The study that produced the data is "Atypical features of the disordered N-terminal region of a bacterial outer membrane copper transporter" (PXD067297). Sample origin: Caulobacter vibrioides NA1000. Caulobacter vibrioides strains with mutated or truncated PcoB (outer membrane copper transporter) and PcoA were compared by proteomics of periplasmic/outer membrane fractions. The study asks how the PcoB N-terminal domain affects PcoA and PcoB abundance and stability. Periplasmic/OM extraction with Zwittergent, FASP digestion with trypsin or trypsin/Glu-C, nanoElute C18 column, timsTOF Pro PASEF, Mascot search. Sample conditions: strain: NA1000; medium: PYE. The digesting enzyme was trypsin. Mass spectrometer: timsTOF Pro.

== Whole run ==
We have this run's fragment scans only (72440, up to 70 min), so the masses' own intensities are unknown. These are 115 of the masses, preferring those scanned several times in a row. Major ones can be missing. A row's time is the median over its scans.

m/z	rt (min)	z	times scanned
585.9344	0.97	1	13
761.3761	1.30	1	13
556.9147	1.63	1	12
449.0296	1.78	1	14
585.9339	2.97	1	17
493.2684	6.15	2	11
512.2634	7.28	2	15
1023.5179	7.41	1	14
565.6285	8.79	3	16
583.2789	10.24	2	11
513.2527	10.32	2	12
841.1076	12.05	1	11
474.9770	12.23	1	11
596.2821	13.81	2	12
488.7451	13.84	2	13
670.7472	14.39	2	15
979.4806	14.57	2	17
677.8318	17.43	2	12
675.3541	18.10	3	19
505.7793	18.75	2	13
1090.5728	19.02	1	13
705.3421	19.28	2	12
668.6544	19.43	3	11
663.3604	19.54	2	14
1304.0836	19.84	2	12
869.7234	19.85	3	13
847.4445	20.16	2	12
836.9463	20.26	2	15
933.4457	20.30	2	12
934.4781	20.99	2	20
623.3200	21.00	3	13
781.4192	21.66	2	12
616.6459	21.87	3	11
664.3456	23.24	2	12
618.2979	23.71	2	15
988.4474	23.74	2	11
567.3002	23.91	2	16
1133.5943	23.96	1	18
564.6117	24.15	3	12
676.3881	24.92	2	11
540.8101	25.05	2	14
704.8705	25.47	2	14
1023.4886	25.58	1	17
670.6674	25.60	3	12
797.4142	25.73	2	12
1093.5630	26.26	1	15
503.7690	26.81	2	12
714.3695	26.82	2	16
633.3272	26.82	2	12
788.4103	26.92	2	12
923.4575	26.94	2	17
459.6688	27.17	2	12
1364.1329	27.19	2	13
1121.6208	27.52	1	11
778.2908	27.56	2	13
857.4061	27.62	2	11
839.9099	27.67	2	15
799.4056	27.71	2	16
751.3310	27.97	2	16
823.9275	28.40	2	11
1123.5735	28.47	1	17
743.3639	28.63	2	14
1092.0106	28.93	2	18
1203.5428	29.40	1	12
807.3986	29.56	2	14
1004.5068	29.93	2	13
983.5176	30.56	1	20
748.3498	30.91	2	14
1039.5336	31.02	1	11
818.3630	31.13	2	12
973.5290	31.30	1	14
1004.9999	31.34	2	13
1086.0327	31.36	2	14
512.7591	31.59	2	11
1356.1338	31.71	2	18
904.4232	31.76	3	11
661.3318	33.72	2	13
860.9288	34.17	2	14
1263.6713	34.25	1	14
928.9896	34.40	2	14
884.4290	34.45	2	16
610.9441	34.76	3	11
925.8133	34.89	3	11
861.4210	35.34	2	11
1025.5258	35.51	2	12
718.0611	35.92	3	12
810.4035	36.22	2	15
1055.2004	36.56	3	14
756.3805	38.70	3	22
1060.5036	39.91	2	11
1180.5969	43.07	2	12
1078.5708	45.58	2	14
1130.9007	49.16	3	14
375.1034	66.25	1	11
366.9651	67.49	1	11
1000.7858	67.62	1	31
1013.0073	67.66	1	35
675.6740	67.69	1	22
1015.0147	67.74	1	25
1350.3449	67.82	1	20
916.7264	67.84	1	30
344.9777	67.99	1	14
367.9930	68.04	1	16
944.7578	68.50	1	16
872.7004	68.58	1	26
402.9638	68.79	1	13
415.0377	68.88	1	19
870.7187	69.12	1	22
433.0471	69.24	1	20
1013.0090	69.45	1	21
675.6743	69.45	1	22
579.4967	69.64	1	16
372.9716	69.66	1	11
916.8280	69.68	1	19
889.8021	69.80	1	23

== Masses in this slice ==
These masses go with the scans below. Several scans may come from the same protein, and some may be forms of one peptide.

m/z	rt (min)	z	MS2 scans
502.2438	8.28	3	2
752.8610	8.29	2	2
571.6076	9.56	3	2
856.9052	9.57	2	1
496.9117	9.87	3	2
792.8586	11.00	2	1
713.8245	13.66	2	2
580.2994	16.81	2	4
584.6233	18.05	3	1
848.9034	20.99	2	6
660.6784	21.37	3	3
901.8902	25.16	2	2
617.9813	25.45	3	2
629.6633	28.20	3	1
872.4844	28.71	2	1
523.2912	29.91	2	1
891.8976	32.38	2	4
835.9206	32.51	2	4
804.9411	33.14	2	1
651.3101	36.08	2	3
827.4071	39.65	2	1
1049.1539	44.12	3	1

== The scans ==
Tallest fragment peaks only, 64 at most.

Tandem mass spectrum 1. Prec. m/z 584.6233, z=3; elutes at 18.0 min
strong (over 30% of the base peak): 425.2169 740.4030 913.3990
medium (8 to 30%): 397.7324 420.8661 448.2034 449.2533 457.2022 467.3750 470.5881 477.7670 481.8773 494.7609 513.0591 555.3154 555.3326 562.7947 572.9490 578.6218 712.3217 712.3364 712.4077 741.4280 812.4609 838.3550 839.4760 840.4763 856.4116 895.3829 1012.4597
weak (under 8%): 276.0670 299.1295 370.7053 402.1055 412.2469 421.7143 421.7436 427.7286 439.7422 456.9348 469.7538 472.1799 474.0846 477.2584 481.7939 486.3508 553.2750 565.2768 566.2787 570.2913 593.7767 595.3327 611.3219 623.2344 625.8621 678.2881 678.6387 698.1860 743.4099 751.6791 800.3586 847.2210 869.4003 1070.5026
Peptide call: GLRVEGQVGGSEGTSYR 90%
What each peak is: {"425.2169": "y3", "712.3217": "y6", "913.3990": "y9", "457.2022": "y9(2+)", "1012.4597": "y10", "555.3326": "b5", "740.4030": "b7", "370.7053": "b7(2+)", "839.4760": "b8", "477.2584": "b10(2+)", "565.2768": "y5-18", "838.3550": "y8-18", "895.3829": "y9-18", "448.2034": "y9-18(2+)", "439.7422": "b9-18(2+)", "712.4077": "a7", "578.6218": "prec-18(3+)", "840.4763": "b8+i"}

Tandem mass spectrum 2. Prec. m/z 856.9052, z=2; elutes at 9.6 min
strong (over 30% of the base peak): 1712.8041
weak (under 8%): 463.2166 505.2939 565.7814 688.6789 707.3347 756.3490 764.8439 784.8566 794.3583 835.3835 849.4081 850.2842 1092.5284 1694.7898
Peptide call: IADYTGKEESDGSGRK 90%
What each peak is: {"835.3835": "y8", "1092.5284": "y10", "707.3347": "y13(2+)", "764.8439": "y14(2+)", "463.2166": "b4", "756.3490": "y14-17(2+)", "1712.8041": "prec"}

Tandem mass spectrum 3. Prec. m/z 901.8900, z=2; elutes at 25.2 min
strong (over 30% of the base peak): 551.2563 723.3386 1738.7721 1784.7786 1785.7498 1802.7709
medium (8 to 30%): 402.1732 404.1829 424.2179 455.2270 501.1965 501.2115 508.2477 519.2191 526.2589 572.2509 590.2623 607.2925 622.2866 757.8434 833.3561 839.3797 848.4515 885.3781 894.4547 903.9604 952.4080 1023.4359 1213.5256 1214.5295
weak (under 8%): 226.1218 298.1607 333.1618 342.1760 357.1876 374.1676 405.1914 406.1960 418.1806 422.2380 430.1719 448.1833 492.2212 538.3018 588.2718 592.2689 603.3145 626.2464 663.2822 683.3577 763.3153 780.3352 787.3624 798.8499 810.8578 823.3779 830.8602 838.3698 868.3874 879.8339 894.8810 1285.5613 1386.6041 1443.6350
Peptide call: AAM[+15.9949]AGTAW[+3.9949]ANDTAFDNR 90%
What each peak is: {"404.1829": "y3", "551.2563": "y4", "622.2866": "y5", "723.3386": "y6", "838.3698": "y7", "952.4080": "y8", "1023.4359": "y9", "1213.5256": "y10", "830.8602": "y15(2+)", "418.1806": "b5", "519.2191": "b6", "590.2623": "b7", "780.3352": "b8", "798.8499": "y15-64(2+)", "455.2270": "b6-64", "501.2115": "b6-18", "526.2589": "b7-64", "572.2509": "b7-18", "833.3561": "b9-18", "1802.7709": "prec", "448.1833": "internal AFDN", "1214.5295": "y10+i"}

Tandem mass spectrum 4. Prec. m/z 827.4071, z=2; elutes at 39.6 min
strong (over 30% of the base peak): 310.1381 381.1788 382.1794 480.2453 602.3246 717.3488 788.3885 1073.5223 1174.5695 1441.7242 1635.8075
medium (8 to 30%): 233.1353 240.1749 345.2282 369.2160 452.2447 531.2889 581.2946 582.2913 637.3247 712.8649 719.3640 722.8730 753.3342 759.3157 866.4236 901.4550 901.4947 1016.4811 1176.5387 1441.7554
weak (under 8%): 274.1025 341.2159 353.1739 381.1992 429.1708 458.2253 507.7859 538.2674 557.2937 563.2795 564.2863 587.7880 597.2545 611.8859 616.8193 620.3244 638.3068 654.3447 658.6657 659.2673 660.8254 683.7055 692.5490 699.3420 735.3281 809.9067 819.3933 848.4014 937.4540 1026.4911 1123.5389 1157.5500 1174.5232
Peptide call: [-17.0265]-QTPAVTGDLADADALGR 99%
What each peak is: {"345.2282": "y3", "531.2889": "y5", "602.3246": "y6", "717.3488": "y7", "788.3885": "y8", "1016.4811": "y10", "1073.5223": "y11", "1174.5695": "y12", "587.7880": "y12(2+)", "637.3247": "y13(2+)", "1441.7242": "y15", "310.1381": "b3", "381.1788": "b4", "480.2453": "b5", "581.2946": "b6", "638.3068": "b7", "753.3342": "b8", "866.4236": "b9", "937.4540": "b10", "1123.5389": "b12", "699.3420": "y7-18", "1157.5500": "y12-17", "712.8649": "y15-17(2+)", "563.2795": "b6-18", "735.3281": "b8-18", "848.4014": "b9-18", "274.1025": "internal TGD", "369.2160": "internal TPAV"}

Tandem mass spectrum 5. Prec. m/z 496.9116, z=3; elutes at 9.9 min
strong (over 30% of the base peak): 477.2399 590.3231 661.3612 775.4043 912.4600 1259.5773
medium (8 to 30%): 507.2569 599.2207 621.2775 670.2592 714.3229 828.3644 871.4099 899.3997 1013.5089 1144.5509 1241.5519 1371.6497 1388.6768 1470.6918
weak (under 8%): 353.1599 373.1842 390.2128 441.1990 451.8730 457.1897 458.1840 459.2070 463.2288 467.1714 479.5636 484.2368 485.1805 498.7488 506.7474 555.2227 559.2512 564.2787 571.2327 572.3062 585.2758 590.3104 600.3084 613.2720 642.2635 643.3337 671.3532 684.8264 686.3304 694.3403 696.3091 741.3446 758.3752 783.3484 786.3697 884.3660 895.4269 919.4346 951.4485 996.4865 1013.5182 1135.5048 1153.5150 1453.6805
Peptide call: TKDMTHNAISNTR 99%
What each peak is: {"390.2128": "y3", "477.2399": "y4", "590.3231": "y5", "661.3612": "y6", "775.4043": "y7", "912.4600": "y8", "1013.5089": "y9", "507.2569": "y9(2+)", "1144.5509": "y10", "1259.5773": "y11", "694.3403": "y12(2+)", "463.2288": "y12(3+)", "714.3229": "b6", "828.3644": "b7", "899.3997": "b8", "506.7474": "b9(2+)", "373.1842": "y3-17", "758.3752": "y7-17", "996.4865": "y9-17", "498.7488": "y9-17(2+)", "559.2512": "b5-18", "696.3091": "b6-18", "441.1990": "b8-18(2+)", "686.3304": "a6", "871.4099": "a8", "485.1805": "internal DMTH"}

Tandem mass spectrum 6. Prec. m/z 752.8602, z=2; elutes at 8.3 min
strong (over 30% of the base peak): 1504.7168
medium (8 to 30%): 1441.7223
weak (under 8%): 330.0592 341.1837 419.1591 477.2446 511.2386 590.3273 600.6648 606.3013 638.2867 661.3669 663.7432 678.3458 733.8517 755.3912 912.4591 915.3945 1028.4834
Against scan 5, the neutral mass is about 15.99 Da heavier. Recurring here: scan 5's y4, y5, y6 and y8. Moved by the same mass: scan 5's b8 to 915.3945.
Peptide call: TKDM[+15.9949]THNAISNTR 90%
What each peak is: {"477.2446": "y4", "590.3273": "y5", "661.3669": "y6", "912.4591": "y8", "638.2867": "y11(2+)", "915.3945": "b8", "1028.4834": "b9", "1504.7168": "prec"}

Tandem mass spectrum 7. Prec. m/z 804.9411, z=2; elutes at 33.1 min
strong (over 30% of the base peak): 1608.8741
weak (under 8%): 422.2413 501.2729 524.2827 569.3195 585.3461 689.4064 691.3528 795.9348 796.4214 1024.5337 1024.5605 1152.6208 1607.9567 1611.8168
Peptide call: KVTQGASLMAVSAFAK 60%
What each peak is: {"1024.5605": "y10", "1152.6208": "y12", "691.3528": "y14(2+)", "585.3461": "b6", "795.9348": "prec-18(2+)", "796.4214": "prec-17(2+)", "1608.8741": "prec"}

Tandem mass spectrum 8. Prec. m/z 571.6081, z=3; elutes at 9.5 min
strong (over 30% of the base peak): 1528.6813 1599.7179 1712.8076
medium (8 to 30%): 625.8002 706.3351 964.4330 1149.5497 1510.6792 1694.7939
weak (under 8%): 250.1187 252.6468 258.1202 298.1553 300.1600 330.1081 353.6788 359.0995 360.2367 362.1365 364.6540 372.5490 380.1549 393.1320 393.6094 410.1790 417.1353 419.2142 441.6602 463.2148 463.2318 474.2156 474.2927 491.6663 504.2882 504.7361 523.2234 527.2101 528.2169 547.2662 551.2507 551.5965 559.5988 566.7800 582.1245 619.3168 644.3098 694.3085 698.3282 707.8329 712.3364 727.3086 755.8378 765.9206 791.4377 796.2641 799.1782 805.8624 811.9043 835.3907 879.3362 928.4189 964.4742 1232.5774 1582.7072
Peptide call: IADYTGKEESDGSGRK 99%
What each peak is: {"360.2367": "y3", "504.2882": "y5", "252.6468": "y5(2+)", "619.3168": "y6", "706.3351": "y7", "353.6788": "y7(2+)", "835.3907": "y8", "964.4330": "y9", "1149.5497": "y11", "625.8002": "y12(2+)", "1528.6813": "y14", "1599.7179": "y15", "300.1600": "b3", "463.2148": "b4", "474.2156": "y9-17(2+)", "1232.5774": "y12-18", "698.3282": "y13-18(2+)", "1510.6792": "y14-18", "755.8378": "y14-18(2+)", "1582.7072": "y15-17", "1712.8076": "prec"}

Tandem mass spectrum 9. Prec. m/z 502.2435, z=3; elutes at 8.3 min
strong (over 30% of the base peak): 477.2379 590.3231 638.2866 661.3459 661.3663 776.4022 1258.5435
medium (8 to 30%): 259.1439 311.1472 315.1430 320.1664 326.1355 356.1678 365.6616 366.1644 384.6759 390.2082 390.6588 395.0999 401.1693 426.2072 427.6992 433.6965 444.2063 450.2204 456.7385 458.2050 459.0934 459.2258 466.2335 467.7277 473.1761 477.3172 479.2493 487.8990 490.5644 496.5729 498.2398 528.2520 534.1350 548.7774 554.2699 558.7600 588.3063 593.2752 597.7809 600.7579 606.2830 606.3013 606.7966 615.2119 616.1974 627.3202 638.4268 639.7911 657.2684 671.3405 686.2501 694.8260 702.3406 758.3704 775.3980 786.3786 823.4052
The same neutral mass as scan 6, at another charge and at about the same time. Shared peaks include that scan's y4, y5, y6 and y11(2+).
Peptide call: TKDM[+15.9949]THNAISNTR 99%
What each peak is: {"390.2082": "y3", "477.2379": "y4", "590.3231": "y5", "661.3663": "y6", "775.3980": "y7", "456.7385": "y8(2+)", "638.2866": "y11(2+)", "702.3406": "y12(2+)", "365.6616": "b6(2+)", "458.2050": "b8(2+)", "259.1439": "y2-17", "459.2258": "y4-18", "758.3704": "y7-17", "1258.5435": "y11-17", "606.2830": "b11-18(2+)", "496.5729": "prec-17(3+)"}

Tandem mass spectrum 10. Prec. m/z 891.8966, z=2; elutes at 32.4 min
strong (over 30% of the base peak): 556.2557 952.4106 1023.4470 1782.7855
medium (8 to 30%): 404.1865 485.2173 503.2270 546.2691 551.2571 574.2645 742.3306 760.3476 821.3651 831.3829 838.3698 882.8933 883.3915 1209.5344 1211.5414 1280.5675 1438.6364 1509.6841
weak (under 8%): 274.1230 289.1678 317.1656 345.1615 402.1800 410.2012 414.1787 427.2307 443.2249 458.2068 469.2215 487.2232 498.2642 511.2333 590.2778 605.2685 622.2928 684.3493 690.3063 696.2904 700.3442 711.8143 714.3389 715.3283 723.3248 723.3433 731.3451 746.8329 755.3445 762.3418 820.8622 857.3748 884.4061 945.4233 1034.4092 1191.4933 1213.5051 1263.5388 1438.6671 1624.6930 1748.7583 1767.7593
Against scan 3, this peptide measures about 19.99 Da lighter. Shared peaks include that scan's y3, y4, y5, y6, y7, y8 and y9. Moved by the same mass, divided by the ion's charge: that scan's b8 to 760.3476, y15(2+) to 820.8622.
Peptide call: AAMAGTAWANDTAFDNR 99%
What each peak is: {"404.1865": "y3", "551.2571": "y4", "622.2928": "y5", "723.3433": "y6", "838.3698": "y7", "952.4106": "y8", "1023.4470": "y9", "1209.5344": "y10", "605.2685": "y10(2+)", "1280.5675": "y11", "1438.6364": "y13", "1509.6841": "y14", "755.3445": "y14(2+)", "820.8622": "y15(2+)", "274.1230": "b3", "345.1615": "b4", "402.1800": "b5", "503.2270": "b6", "574.2645": "b7", "760.3476": "b8", "831.3829": "b9", "945.4233": "b10", "1263.5388": "y11-17", "746.8329": "y14-17(2+)", "485.2173": "b6-18", "556.2557": "b7-18", "742.3306": "b8-18", "317.1656": "a4", "546.2691": "a7", "882.8933": "prec-18(2+)", "883.3915": "prec-17(2+)", "1782.7855": "prec", "821.3651": "y15(2+)+i"}

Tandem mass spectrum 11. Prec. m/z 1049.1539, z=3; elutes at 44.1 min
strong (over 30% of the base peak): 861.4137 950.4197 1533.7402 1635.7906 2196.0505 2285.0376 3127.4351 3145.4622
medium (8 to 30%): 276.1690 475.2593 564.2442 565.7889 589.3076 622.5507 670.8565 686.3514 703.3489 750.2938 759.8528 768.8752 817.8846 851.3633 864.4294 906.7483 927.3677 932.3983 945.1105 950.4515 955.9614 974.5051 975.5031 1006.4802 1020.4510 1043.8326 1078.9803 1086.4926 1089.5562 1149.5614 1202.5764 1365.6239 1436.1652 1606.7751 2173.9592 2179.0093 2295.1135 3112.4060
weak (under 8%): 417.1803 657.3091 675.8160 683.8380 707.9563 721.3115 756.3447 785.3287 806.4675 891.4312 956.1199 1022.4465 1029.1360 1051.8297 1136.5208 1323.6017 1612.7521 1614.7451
Peptide call: FDPFGDATVGQTGAFTPAYNNLGTNNAQTR 90%
What each peak is: {"276.1690": "y2", "475.2593": "y4", "589.3076": "y5", "703.3489": "y6", "861.4137": "y8", "974.5051": "y9", "1202.5764": "y11", "1365.6239": "y12", "1533.7402": "y14", "817.8846": "y15(2+)", "891.4312": "y16(2+)", "2196.0505": "y21", "2295.1135": "y22", "564.2442": "b5", "851.3633": "b8", "950.4197": "b9", "1612.7521": "b16", "2285.0376": "b22", "2179.0093": "y21-17", "932.3983": "b9-18", "3145.4622": "prec"}

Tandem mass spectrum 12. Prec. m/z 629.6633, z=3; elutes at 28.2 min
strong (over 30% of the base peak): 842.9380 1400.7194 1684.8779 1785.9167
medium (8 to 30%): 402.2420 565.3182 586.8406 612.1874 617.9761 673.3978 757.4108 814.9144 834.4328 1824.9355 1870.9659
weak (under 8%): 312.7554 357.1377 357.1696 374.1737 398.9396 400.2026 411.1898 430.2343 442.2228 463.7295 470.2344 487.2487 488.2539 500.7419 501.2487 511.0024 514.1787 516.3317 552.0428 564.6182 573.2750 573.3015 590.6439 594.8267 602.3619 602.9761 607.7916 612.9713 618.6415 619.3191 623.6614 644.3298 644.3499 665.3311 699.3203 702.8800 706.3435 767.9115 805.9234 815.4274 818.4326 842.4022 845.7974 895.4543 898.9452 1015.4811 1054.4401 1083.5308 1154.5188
Peptide call: TTGNLNDARGDVASLNLR 90%
What each peak is: {"402.2420": "y3", "602.3619": "y5", "673.3978": "y6", "1400.7194": "y13", "757.4108": "y14(2+)", "1684.8779": "y16", "842.9380": "y16(2+)", "1785.9167": "y17", "487.2487": "b5", "500.7419": "b10(2+)", "607.7916": "b12(2+)", "805.9234": "y15-17(2+)", "834.4328": "y16-17(2+)", "357.1377": "b4-17", "623.6614": "prec-18(3+)"}

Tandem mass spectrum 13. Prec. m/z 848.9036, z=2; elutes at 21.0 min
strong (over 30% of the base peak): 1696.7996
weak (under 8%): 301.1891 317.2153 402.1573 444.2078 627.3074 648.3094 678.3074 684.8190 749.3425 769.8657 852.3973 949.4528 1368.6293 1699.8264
Peptide call: SAGIDAYAGDKDTDGLK 90%
What each peak is: {"317.2153": "y3", "648.3094": "y6", "627.3074": "y12(2+)", "1368.6293": "y13", "684.8190": "y13(2+)", "769.8657": "y15(2+)", "444.2078": "b5", "678.3074": "b7", "749.3425": "b8", "1696.7996": "prec"}

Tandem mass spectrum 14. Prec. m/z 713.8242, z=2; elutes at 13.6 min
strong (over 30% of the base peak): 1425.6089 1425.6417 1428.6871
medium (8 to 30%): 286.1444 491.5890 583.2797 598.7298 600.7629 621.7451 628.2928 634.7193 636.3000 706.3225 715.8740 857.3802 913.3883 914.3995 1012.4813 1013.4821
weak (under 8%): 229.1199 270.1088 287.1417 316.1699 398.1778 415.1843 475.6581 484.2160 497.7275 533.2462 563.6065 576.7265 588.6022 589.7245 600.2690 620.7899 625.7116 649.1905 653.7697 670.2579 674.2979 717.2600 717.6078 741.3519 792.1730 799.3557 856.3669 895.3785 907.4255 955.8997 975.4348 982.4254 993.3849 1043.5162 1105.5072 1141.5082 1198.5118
Against scan 1, this peptide measures about 325.21 Da lighter. Shared peaks include that scan's y9 and y10. Moved by the same mass: scan 1's b7 to 415.1843 (b4 here).
Peptide call: VEGQ[+0.9840]VGGSEGTSYR 99%
What each peak is: {"583.2797": "y5", "799.3557": "y7", "856.3669": "y8", "913.3883": "y9", "1012.4813": "y10", "1141.5082": "y11", "1198.5118": "y12", "229.1199": "b2", "286.1444": "b3", "415.1843": "b4", "628.2928": "b7", "895.3785": "y9-18", "497.7275": "y10-18(2+)", "1013.4821": "y10+i"}

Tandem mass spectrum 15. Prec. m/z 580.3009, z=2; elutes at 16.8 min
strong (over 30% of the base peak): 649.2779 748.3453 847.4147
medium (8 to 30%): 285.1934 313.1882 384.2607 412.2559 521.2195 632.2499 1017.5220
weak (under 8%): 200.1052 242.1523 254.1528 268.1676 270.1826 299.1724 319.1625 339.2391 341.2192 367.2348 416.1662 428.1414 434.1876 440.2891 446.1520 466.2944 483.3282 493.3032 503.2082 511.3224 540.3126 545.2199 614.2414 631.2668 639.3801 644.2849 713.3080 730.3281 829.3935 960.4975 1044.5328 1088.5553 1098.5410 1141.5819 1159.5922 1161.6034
Peptide call: AAGLVVQSDDGK 99%
What each peak is: {"319.1625": "y3", "434.1876": "y4", "521.2195": "y5", "649.2779": "y6", "748.3453": "y7", "847.4147": "y8", "960.4975": "y9", "1017.5220": "y10", "1088.5553": "y11", "200.1052": "b3", "313.1882": "b4", "412.2559": "b5", "511.3224": "b6", "639.3801": "b7", "503.2082": "y5-18", "631.2668": "y6-18", "632.2499": "y6-17", "730.3281": "y7-18", "285.1934": "a4", "384.2607": "a5", "483.3282": "a6", "1159.5922": "prec", "270.1826": "internal GLV", "341.2192": "internal AGLV", "440.2891": "internal LVVQ", "446.1520": "internal QSDD"}

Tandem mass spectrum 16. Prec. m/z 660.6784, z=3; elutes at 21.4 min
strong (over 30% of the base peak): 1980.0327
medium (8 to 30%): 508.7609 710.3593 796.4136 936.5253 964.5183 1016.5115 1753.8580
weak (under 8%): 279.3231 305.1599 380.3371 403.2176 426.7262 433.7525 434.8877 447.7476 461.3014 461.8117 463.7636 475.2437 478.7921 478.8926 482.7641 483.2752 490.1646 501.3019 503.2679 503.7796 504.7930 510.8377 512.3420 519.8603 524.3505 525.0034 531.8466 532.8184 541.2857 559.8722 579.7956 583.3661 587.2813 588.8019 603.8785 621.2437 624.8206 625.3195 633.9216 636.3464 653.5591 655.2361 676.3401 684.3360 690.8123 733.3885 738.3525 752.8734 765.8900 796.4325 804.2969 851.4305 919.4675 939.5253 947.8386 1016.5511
Peptide call: LISDRPNPAPDAPADFRK 90%
What each peak is: {"636.3464": "y5", "733.3885": "y6", "919.4675": "y8", "1016.5115": "y9", "508.7609": "y9(2+)", "1753.8580": "y16", "796.4325": "b7", "964.5183": "b9", "482.7641": "b9(2+)", "588.8019": "b11(2+)", "765.8900": "b15(2+)", "579.7956": "b11-18(2+)", "936.5253": "a9", "1980.0327": "prec"}

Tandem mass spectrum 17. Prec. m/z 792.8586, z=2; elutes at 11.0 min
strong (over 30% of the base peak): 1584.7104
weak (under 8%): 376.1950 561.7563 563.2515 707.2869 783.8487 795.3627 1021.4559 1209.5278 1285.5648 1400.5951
Against scan 8, this peptide measures about 128.10 Da lighter. Moved by the same mass, divided by the ion's charge: that scan's y5 to 376.1950 (y4 here), y11 to 1021.4559 (y10 here), y12(2+) to 561.7563 (y11(2+) here), y14 to 1400.5951 (y13 here).
Peptide call: IADYTGKEESDGSGR 90%
What each peak is: {"376.1950": "y4", "1021.4559": "y10", "561.7563": "y11(2+)", "1285.5648": "y12", "1400.5951": "y13", "1209.5278": "b11", "783.8487": "prec-18(2+)", "1584.7104": "prec"}

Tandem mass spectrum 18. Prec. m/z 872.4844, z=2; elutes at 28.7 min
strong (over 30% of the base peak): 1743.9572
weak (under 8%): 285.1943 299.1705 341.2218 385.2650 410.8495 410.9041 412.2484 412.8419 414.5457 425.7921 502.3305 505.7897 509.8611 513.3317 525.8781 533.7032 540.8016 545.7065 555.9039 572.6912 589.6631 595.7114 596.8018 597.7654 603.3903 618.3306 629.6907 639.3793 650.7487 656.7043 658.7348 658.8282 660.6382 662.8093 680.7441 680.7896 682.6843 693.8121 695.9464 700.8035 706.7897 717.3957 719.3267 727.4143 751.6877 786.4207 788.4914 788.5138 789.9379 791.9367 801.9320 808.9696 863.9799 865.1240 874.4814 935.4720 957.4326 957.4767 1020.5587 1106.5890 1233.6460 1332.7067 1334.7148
Relative to scan 15, this peptide measures about 584.37 Da heavier. Shared peaks include that scan's b5 and b7. Shifted by that mass: scan 15's y6 to 1233.6460 (y11 here), y7 to 1332.7067 (y12 here).
Peptide call: AAGLVVQSDDGKTITLR 90%
What each peak is: {"502.3305": "y4", "603.3903": "y5", "788.4914": "y7", "1233.6460": "y11", "1332.7067": "y12", "412.2484": "b5", "639.3793": "b7", "863.9799": "prec-17(2+)", "1743.9572": "prec"}

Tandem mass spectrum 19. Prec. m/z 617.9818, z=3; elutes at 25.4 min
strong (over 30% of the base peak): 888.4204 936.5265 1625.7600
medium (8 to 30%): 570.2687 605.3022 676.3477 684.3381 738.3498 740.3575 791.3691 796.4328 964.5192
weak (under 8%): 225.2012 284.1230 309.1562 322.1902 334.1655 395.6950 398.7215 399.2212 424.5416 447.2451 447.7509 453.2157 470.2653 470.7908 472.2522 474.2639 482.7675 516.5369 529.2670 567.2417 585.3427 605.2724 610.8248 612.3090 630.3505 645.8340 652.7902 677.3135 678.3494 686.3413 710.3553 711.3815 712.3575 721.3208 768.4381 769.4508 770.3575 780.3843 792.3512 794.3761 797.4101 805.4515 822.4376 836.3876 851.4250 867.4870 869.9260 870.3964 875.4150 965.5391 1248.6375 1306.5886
Relative to scan 16, this peptide measures about 128.09 Da lighter. The peaks in common include scan 16's b7, b9 and b9(2+). Moved by the same mass: that scan's y6 to 605.3022 (y5 here), y8 to 791.3691 (y7 here), y9 to 888.4204 (y8 here), y16 to 1625.7600 (y15 here).
Peptide call: LISDRPNPAPDAPADFR 99%
What each peak is: {"322.1902": "y2", "605.3022": "y5", "676.3477": "y6", "791.3691": "y7", "888.4204": "y8", "712.3575": "y13(2+)", "1625.7600": "y15", "869.9260": "y16(2+)", "585.3427": "b5", "796.4328": "b7", "398.7215": "b7(2+)", "447.2451": "b8(2+)", "964.5192": "b9", "482.7675": "b9(2+)", "870.3964": "y8-18", "768.4381": "a7", "936.5265": "a9", "612.3090": "prec-17(3+)", "284.1230": "internal APD", "309.1562": "internal PNP", "472.2522": "internal ISDR", "567.2417": "internal PDAPAD"}

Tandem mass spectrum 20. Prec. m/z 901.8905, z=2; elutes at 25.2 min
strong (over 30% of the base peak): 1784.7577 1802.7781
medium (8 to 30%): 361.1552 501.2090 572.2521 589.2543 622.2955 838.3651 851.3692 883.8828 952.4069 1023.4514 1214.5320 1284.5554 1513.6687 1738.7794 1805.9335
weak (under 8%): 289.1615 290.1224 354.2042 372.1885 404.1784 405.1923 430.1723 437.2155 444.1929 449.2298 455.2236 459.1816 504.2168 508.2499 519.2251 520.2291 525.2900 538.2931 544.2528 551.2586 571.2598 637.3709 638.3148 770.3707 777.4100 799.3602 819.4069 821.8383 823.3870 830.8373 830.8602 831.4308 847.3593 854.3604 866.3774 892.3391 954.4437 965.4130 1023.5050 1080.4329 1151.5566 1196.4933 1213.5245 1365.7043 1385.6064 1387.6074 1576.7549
Same precursor as scan 3 and at about the same time. Recurring here: that scan's b6, y4, y5, y7, y8, y9, y10 and y15(2+).
Peptide call: AAM[+15.9949]AGTAW[+3.9949]ANDTAFDNR 90%
What each peak is: {"289.1615": "y2", "551.2586": "y4", "622.2955": "y5", "838.3651": "y7", "952.4069": "y8", "1023.4514": "y9", "1213.5245": "y10", "1284.5554": "y11", "1385.6064": "y12", "1513.6687": "y14", "830.8602": "y15(2+)", "866.3774": "y16(2+)", "290.1224": "b3", "361.1552": "b4", "519.2251": "b6", "851.3692": "b9", "965.4130": "b10", "1080.4329": "b11", "1196.4933": "y10-17", "821.8383": "y15-18(2+)", "455.2236": "b6-64", "501.2090": "b6-18", "572.2521": "b7-18", "1802.7781": "prec"}

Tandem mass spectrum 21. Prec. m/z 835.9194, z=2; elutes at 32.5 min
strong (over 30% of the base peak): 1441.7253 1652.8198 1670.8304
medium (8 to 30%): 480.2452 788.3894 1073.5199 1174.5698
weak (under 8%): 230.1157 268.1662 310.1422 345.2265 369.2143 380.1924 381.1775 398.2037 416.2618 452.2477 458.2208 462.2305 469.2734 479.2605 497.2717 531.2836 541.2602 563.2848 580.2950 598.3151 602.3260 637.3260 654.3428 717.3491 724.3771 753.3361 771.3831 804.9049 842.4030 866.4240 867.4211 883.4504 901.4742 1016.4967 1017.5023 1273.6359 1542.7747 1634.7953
Relative to scan 4, the neutral mass is about 17.02 Da heavier. Recurring here: that scan's y6, y7, y8, y10, y11, y12, y13(2+) and y15. Shifted by that mass: scan 4's b4 to 398.2037, b5 to 497.2717, b6 to 598.3151, b9 to 883.4504.
Peptide call: QTPAVTGDLADADALGR 99%
What each peak is: {"345.2265": "y3", "416.2618": "y4", "531.2836": "y5", "602.3260": "y6", "717.3491": "y7", "788.3894": "y8", "901.4742": "y9", "1016.4967": "y10", "1073.5199": "y11", "1174.5698": "y12", "1273.6359": "y13", "637.3260": "y13(2+)", "1441.7253": "y15", "1542.7747": "y16", "230.1157": "b2", "398.2037": "b4", "497.2717": "b5", "598.3151": "b6", "883.4504": "b9", "310.1422": "b3-17", "380.1924": "b4-18", "381.1775": "b4-17", "479.2605": "b5-18", "480.2452": "b5-17", "753.3361": "b8-17", "866.4240": "b9-17", "469.2734": "a5", "1670.8304": "prec", "268.1662": "internal PAV", "369.2143": "internal TPAV", "541.2602": "internal PAVTGD", "867.4211": "b9-17+i"}

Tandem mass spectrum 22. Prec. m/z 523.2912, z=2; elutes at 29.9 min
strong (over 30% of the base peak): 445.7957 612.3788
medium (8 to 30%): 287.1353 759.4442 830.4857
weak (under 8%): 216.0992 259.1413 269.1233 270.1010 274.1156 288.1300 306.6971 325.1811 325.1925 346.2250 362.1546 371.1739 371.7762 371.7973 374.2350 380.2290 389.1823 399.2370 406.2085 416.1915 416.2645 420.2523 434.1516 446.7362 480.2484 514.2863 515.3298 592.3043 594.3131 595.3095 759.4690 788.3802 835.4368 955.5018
Peptide call: TNAFPVAGIR 99%
What each peak is: {"416.2645": "y4", "515.3298": "y5", "612.3788": "y6", "306.6971": "y6(2+)", "759.4442": "y7", "380.2290": "y7(2+)", "830.4857": "y8", "216.0992": "b2", "287.1353": "b3", "399.2370": "y4-17", "269.1233": "b3-18", "416.1915": "b4-18", "259.1413": "a3", "514.2863": "prec-18(2+)"}

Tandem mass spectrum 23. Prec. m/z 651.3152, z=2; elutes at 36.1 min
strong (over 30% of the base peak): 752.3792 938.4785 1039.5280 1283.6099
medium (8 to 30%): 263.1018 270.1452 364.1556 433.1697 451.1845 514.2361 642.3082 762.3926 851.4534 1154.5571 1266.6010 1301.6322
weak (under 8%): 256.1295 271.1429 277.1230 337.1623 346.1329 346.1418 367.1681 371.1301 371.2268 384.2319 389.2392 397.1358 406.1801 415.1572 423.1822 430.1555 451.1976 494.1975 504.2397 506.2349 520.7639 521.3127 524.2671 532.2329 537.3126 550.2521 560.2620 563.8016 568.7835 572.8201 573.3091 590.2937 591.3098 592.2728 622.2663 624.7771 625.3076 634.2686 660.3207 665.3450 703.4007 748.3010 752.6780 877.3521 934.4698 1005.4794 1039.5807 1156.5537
Peptide call: FDTSVSEFELK 99%
What each peak is: {"389.2392": "y3", "665.3450": "y5", "752.3792": "y6", "851.4534": "y7", "938.4785": "y8", "1039.5280": "y9", "1154.5571": "y10", "263.1018": "b2", "364.1556": "b3", "451.1845": "b4", "550.2521": "b5", "371.2268": "y3-18", "568.7835": "y10-18(2+)", "346.1418": "b3-18", "433.1697": "b4-18", "532.2329": "b5-18", "748.3010": "b7-18", "642.3082": "prec-18(2+)", "1301.6322": "prec"}

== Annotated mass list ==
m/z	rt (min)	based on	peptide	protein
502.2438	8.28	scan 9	TKDM[+15.9949]THNAISNTR	TonB-dependent outer membrane receptor (A0A0H3C8G9)
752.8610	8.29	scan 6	TKDM[+15.9949]THNAISNTR	TonB-dependent outer membrane receptor (A0A0H3C8G9)
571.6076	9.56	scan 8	IADYTGKEESDGSGRK	hfaB
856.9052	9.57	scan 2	IADYTGKEESDGSGRK	hfaB
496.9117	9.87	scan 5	TKDMTHNAISNTR	TonB-dependent outer membrane receptor (A0A0H3C8G9)
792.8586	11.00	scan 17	IADYTGKEESDGSGR	hfaB
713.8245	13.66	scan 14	VEGQ[+0.9840]VGGSEGTSYR	TonB-dependent outer membrane receptor (A0A0H3C8G9)
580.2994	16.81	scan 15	AAGLVVQSDDGK	TonB-dependent outer membrane receptor (A0A0H3C8G9)
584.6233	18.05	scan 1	GLRVEGQVGGSEGTSYR	TonB-dependent outer membrane receptor (A0A0H3C8G9)
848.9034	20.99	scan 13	SAGIDAYAGDKDTDGLK	hfaB
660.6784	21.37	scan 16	LISDRPNPAPDAPADFRK	hfaB
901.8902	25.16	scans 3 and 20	AAM[+15.9949]AGTAW[+3.9949]ANDTAFDNR	TonB-dependent outer membrane receptor (A0A0H3C8G9)
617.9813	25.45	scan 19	LISDRPNPAPDAPADFR	hfaB
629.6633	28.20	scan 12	TTGNLNDARGDVASLNLR	TonB-dependent outer membrane receptor (A0A0H3C8G9)
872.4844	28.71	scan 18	AAGLVVQSDDGKTITLR	TonB-dependent outer membrane receptor (A0A0H3C8G9)
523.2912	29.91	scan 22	TNAFPVAGIR	TonB-dependent outer membrane receptor (A0A0H3C8G9)
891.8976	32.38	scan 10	AAMAGTAWANDTAFDNR	TonB-dependent outer membrane receptor (A0A0H3C8G9)
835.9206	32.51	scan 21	QTPAVTGDLADADALGR	TonB-dependent outer membrane receptor (A0A0H3C8G9)
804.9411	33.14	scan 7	KVTQGASLMAVSAFAK (uncertain)	hfaB, if the peptide is right
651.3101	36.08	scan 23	FDTSVSEFELK	hfaB
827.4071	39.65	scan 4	[-17.0265]-QTPAVTGDLADADALGR	TonB-dependent outer membrane receptor (A0A0H3C8G9)
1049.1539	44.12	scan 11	FDPFGDATVGQTGAFTPAYNNLGTNNAQTR	hfaB

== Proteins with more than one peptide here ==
- Scans 1, 3, 4, 5, 6, 9, 10, 12, 14, 15, 18, 20, 21 and 22: 9 peptides of TonB-dependent outer membrane receptor (CCNA_01034, A0A0H3C8G9). These scans cover residues 69-85, 89-105, 186-203, 238-247, 279-295, 340-356 and 568-580 of its 1094 residues.
- Scans 2, 8, 11, 13, 16, 17, 19 and 23: 7 peptides of Putative transcription activator protein HfaB (hfaB, P27343). These scans cover residues 75-90, 114-124, 130-147, 173-189 and 286-315 of its 337 residues. Scan 7 may belong here too.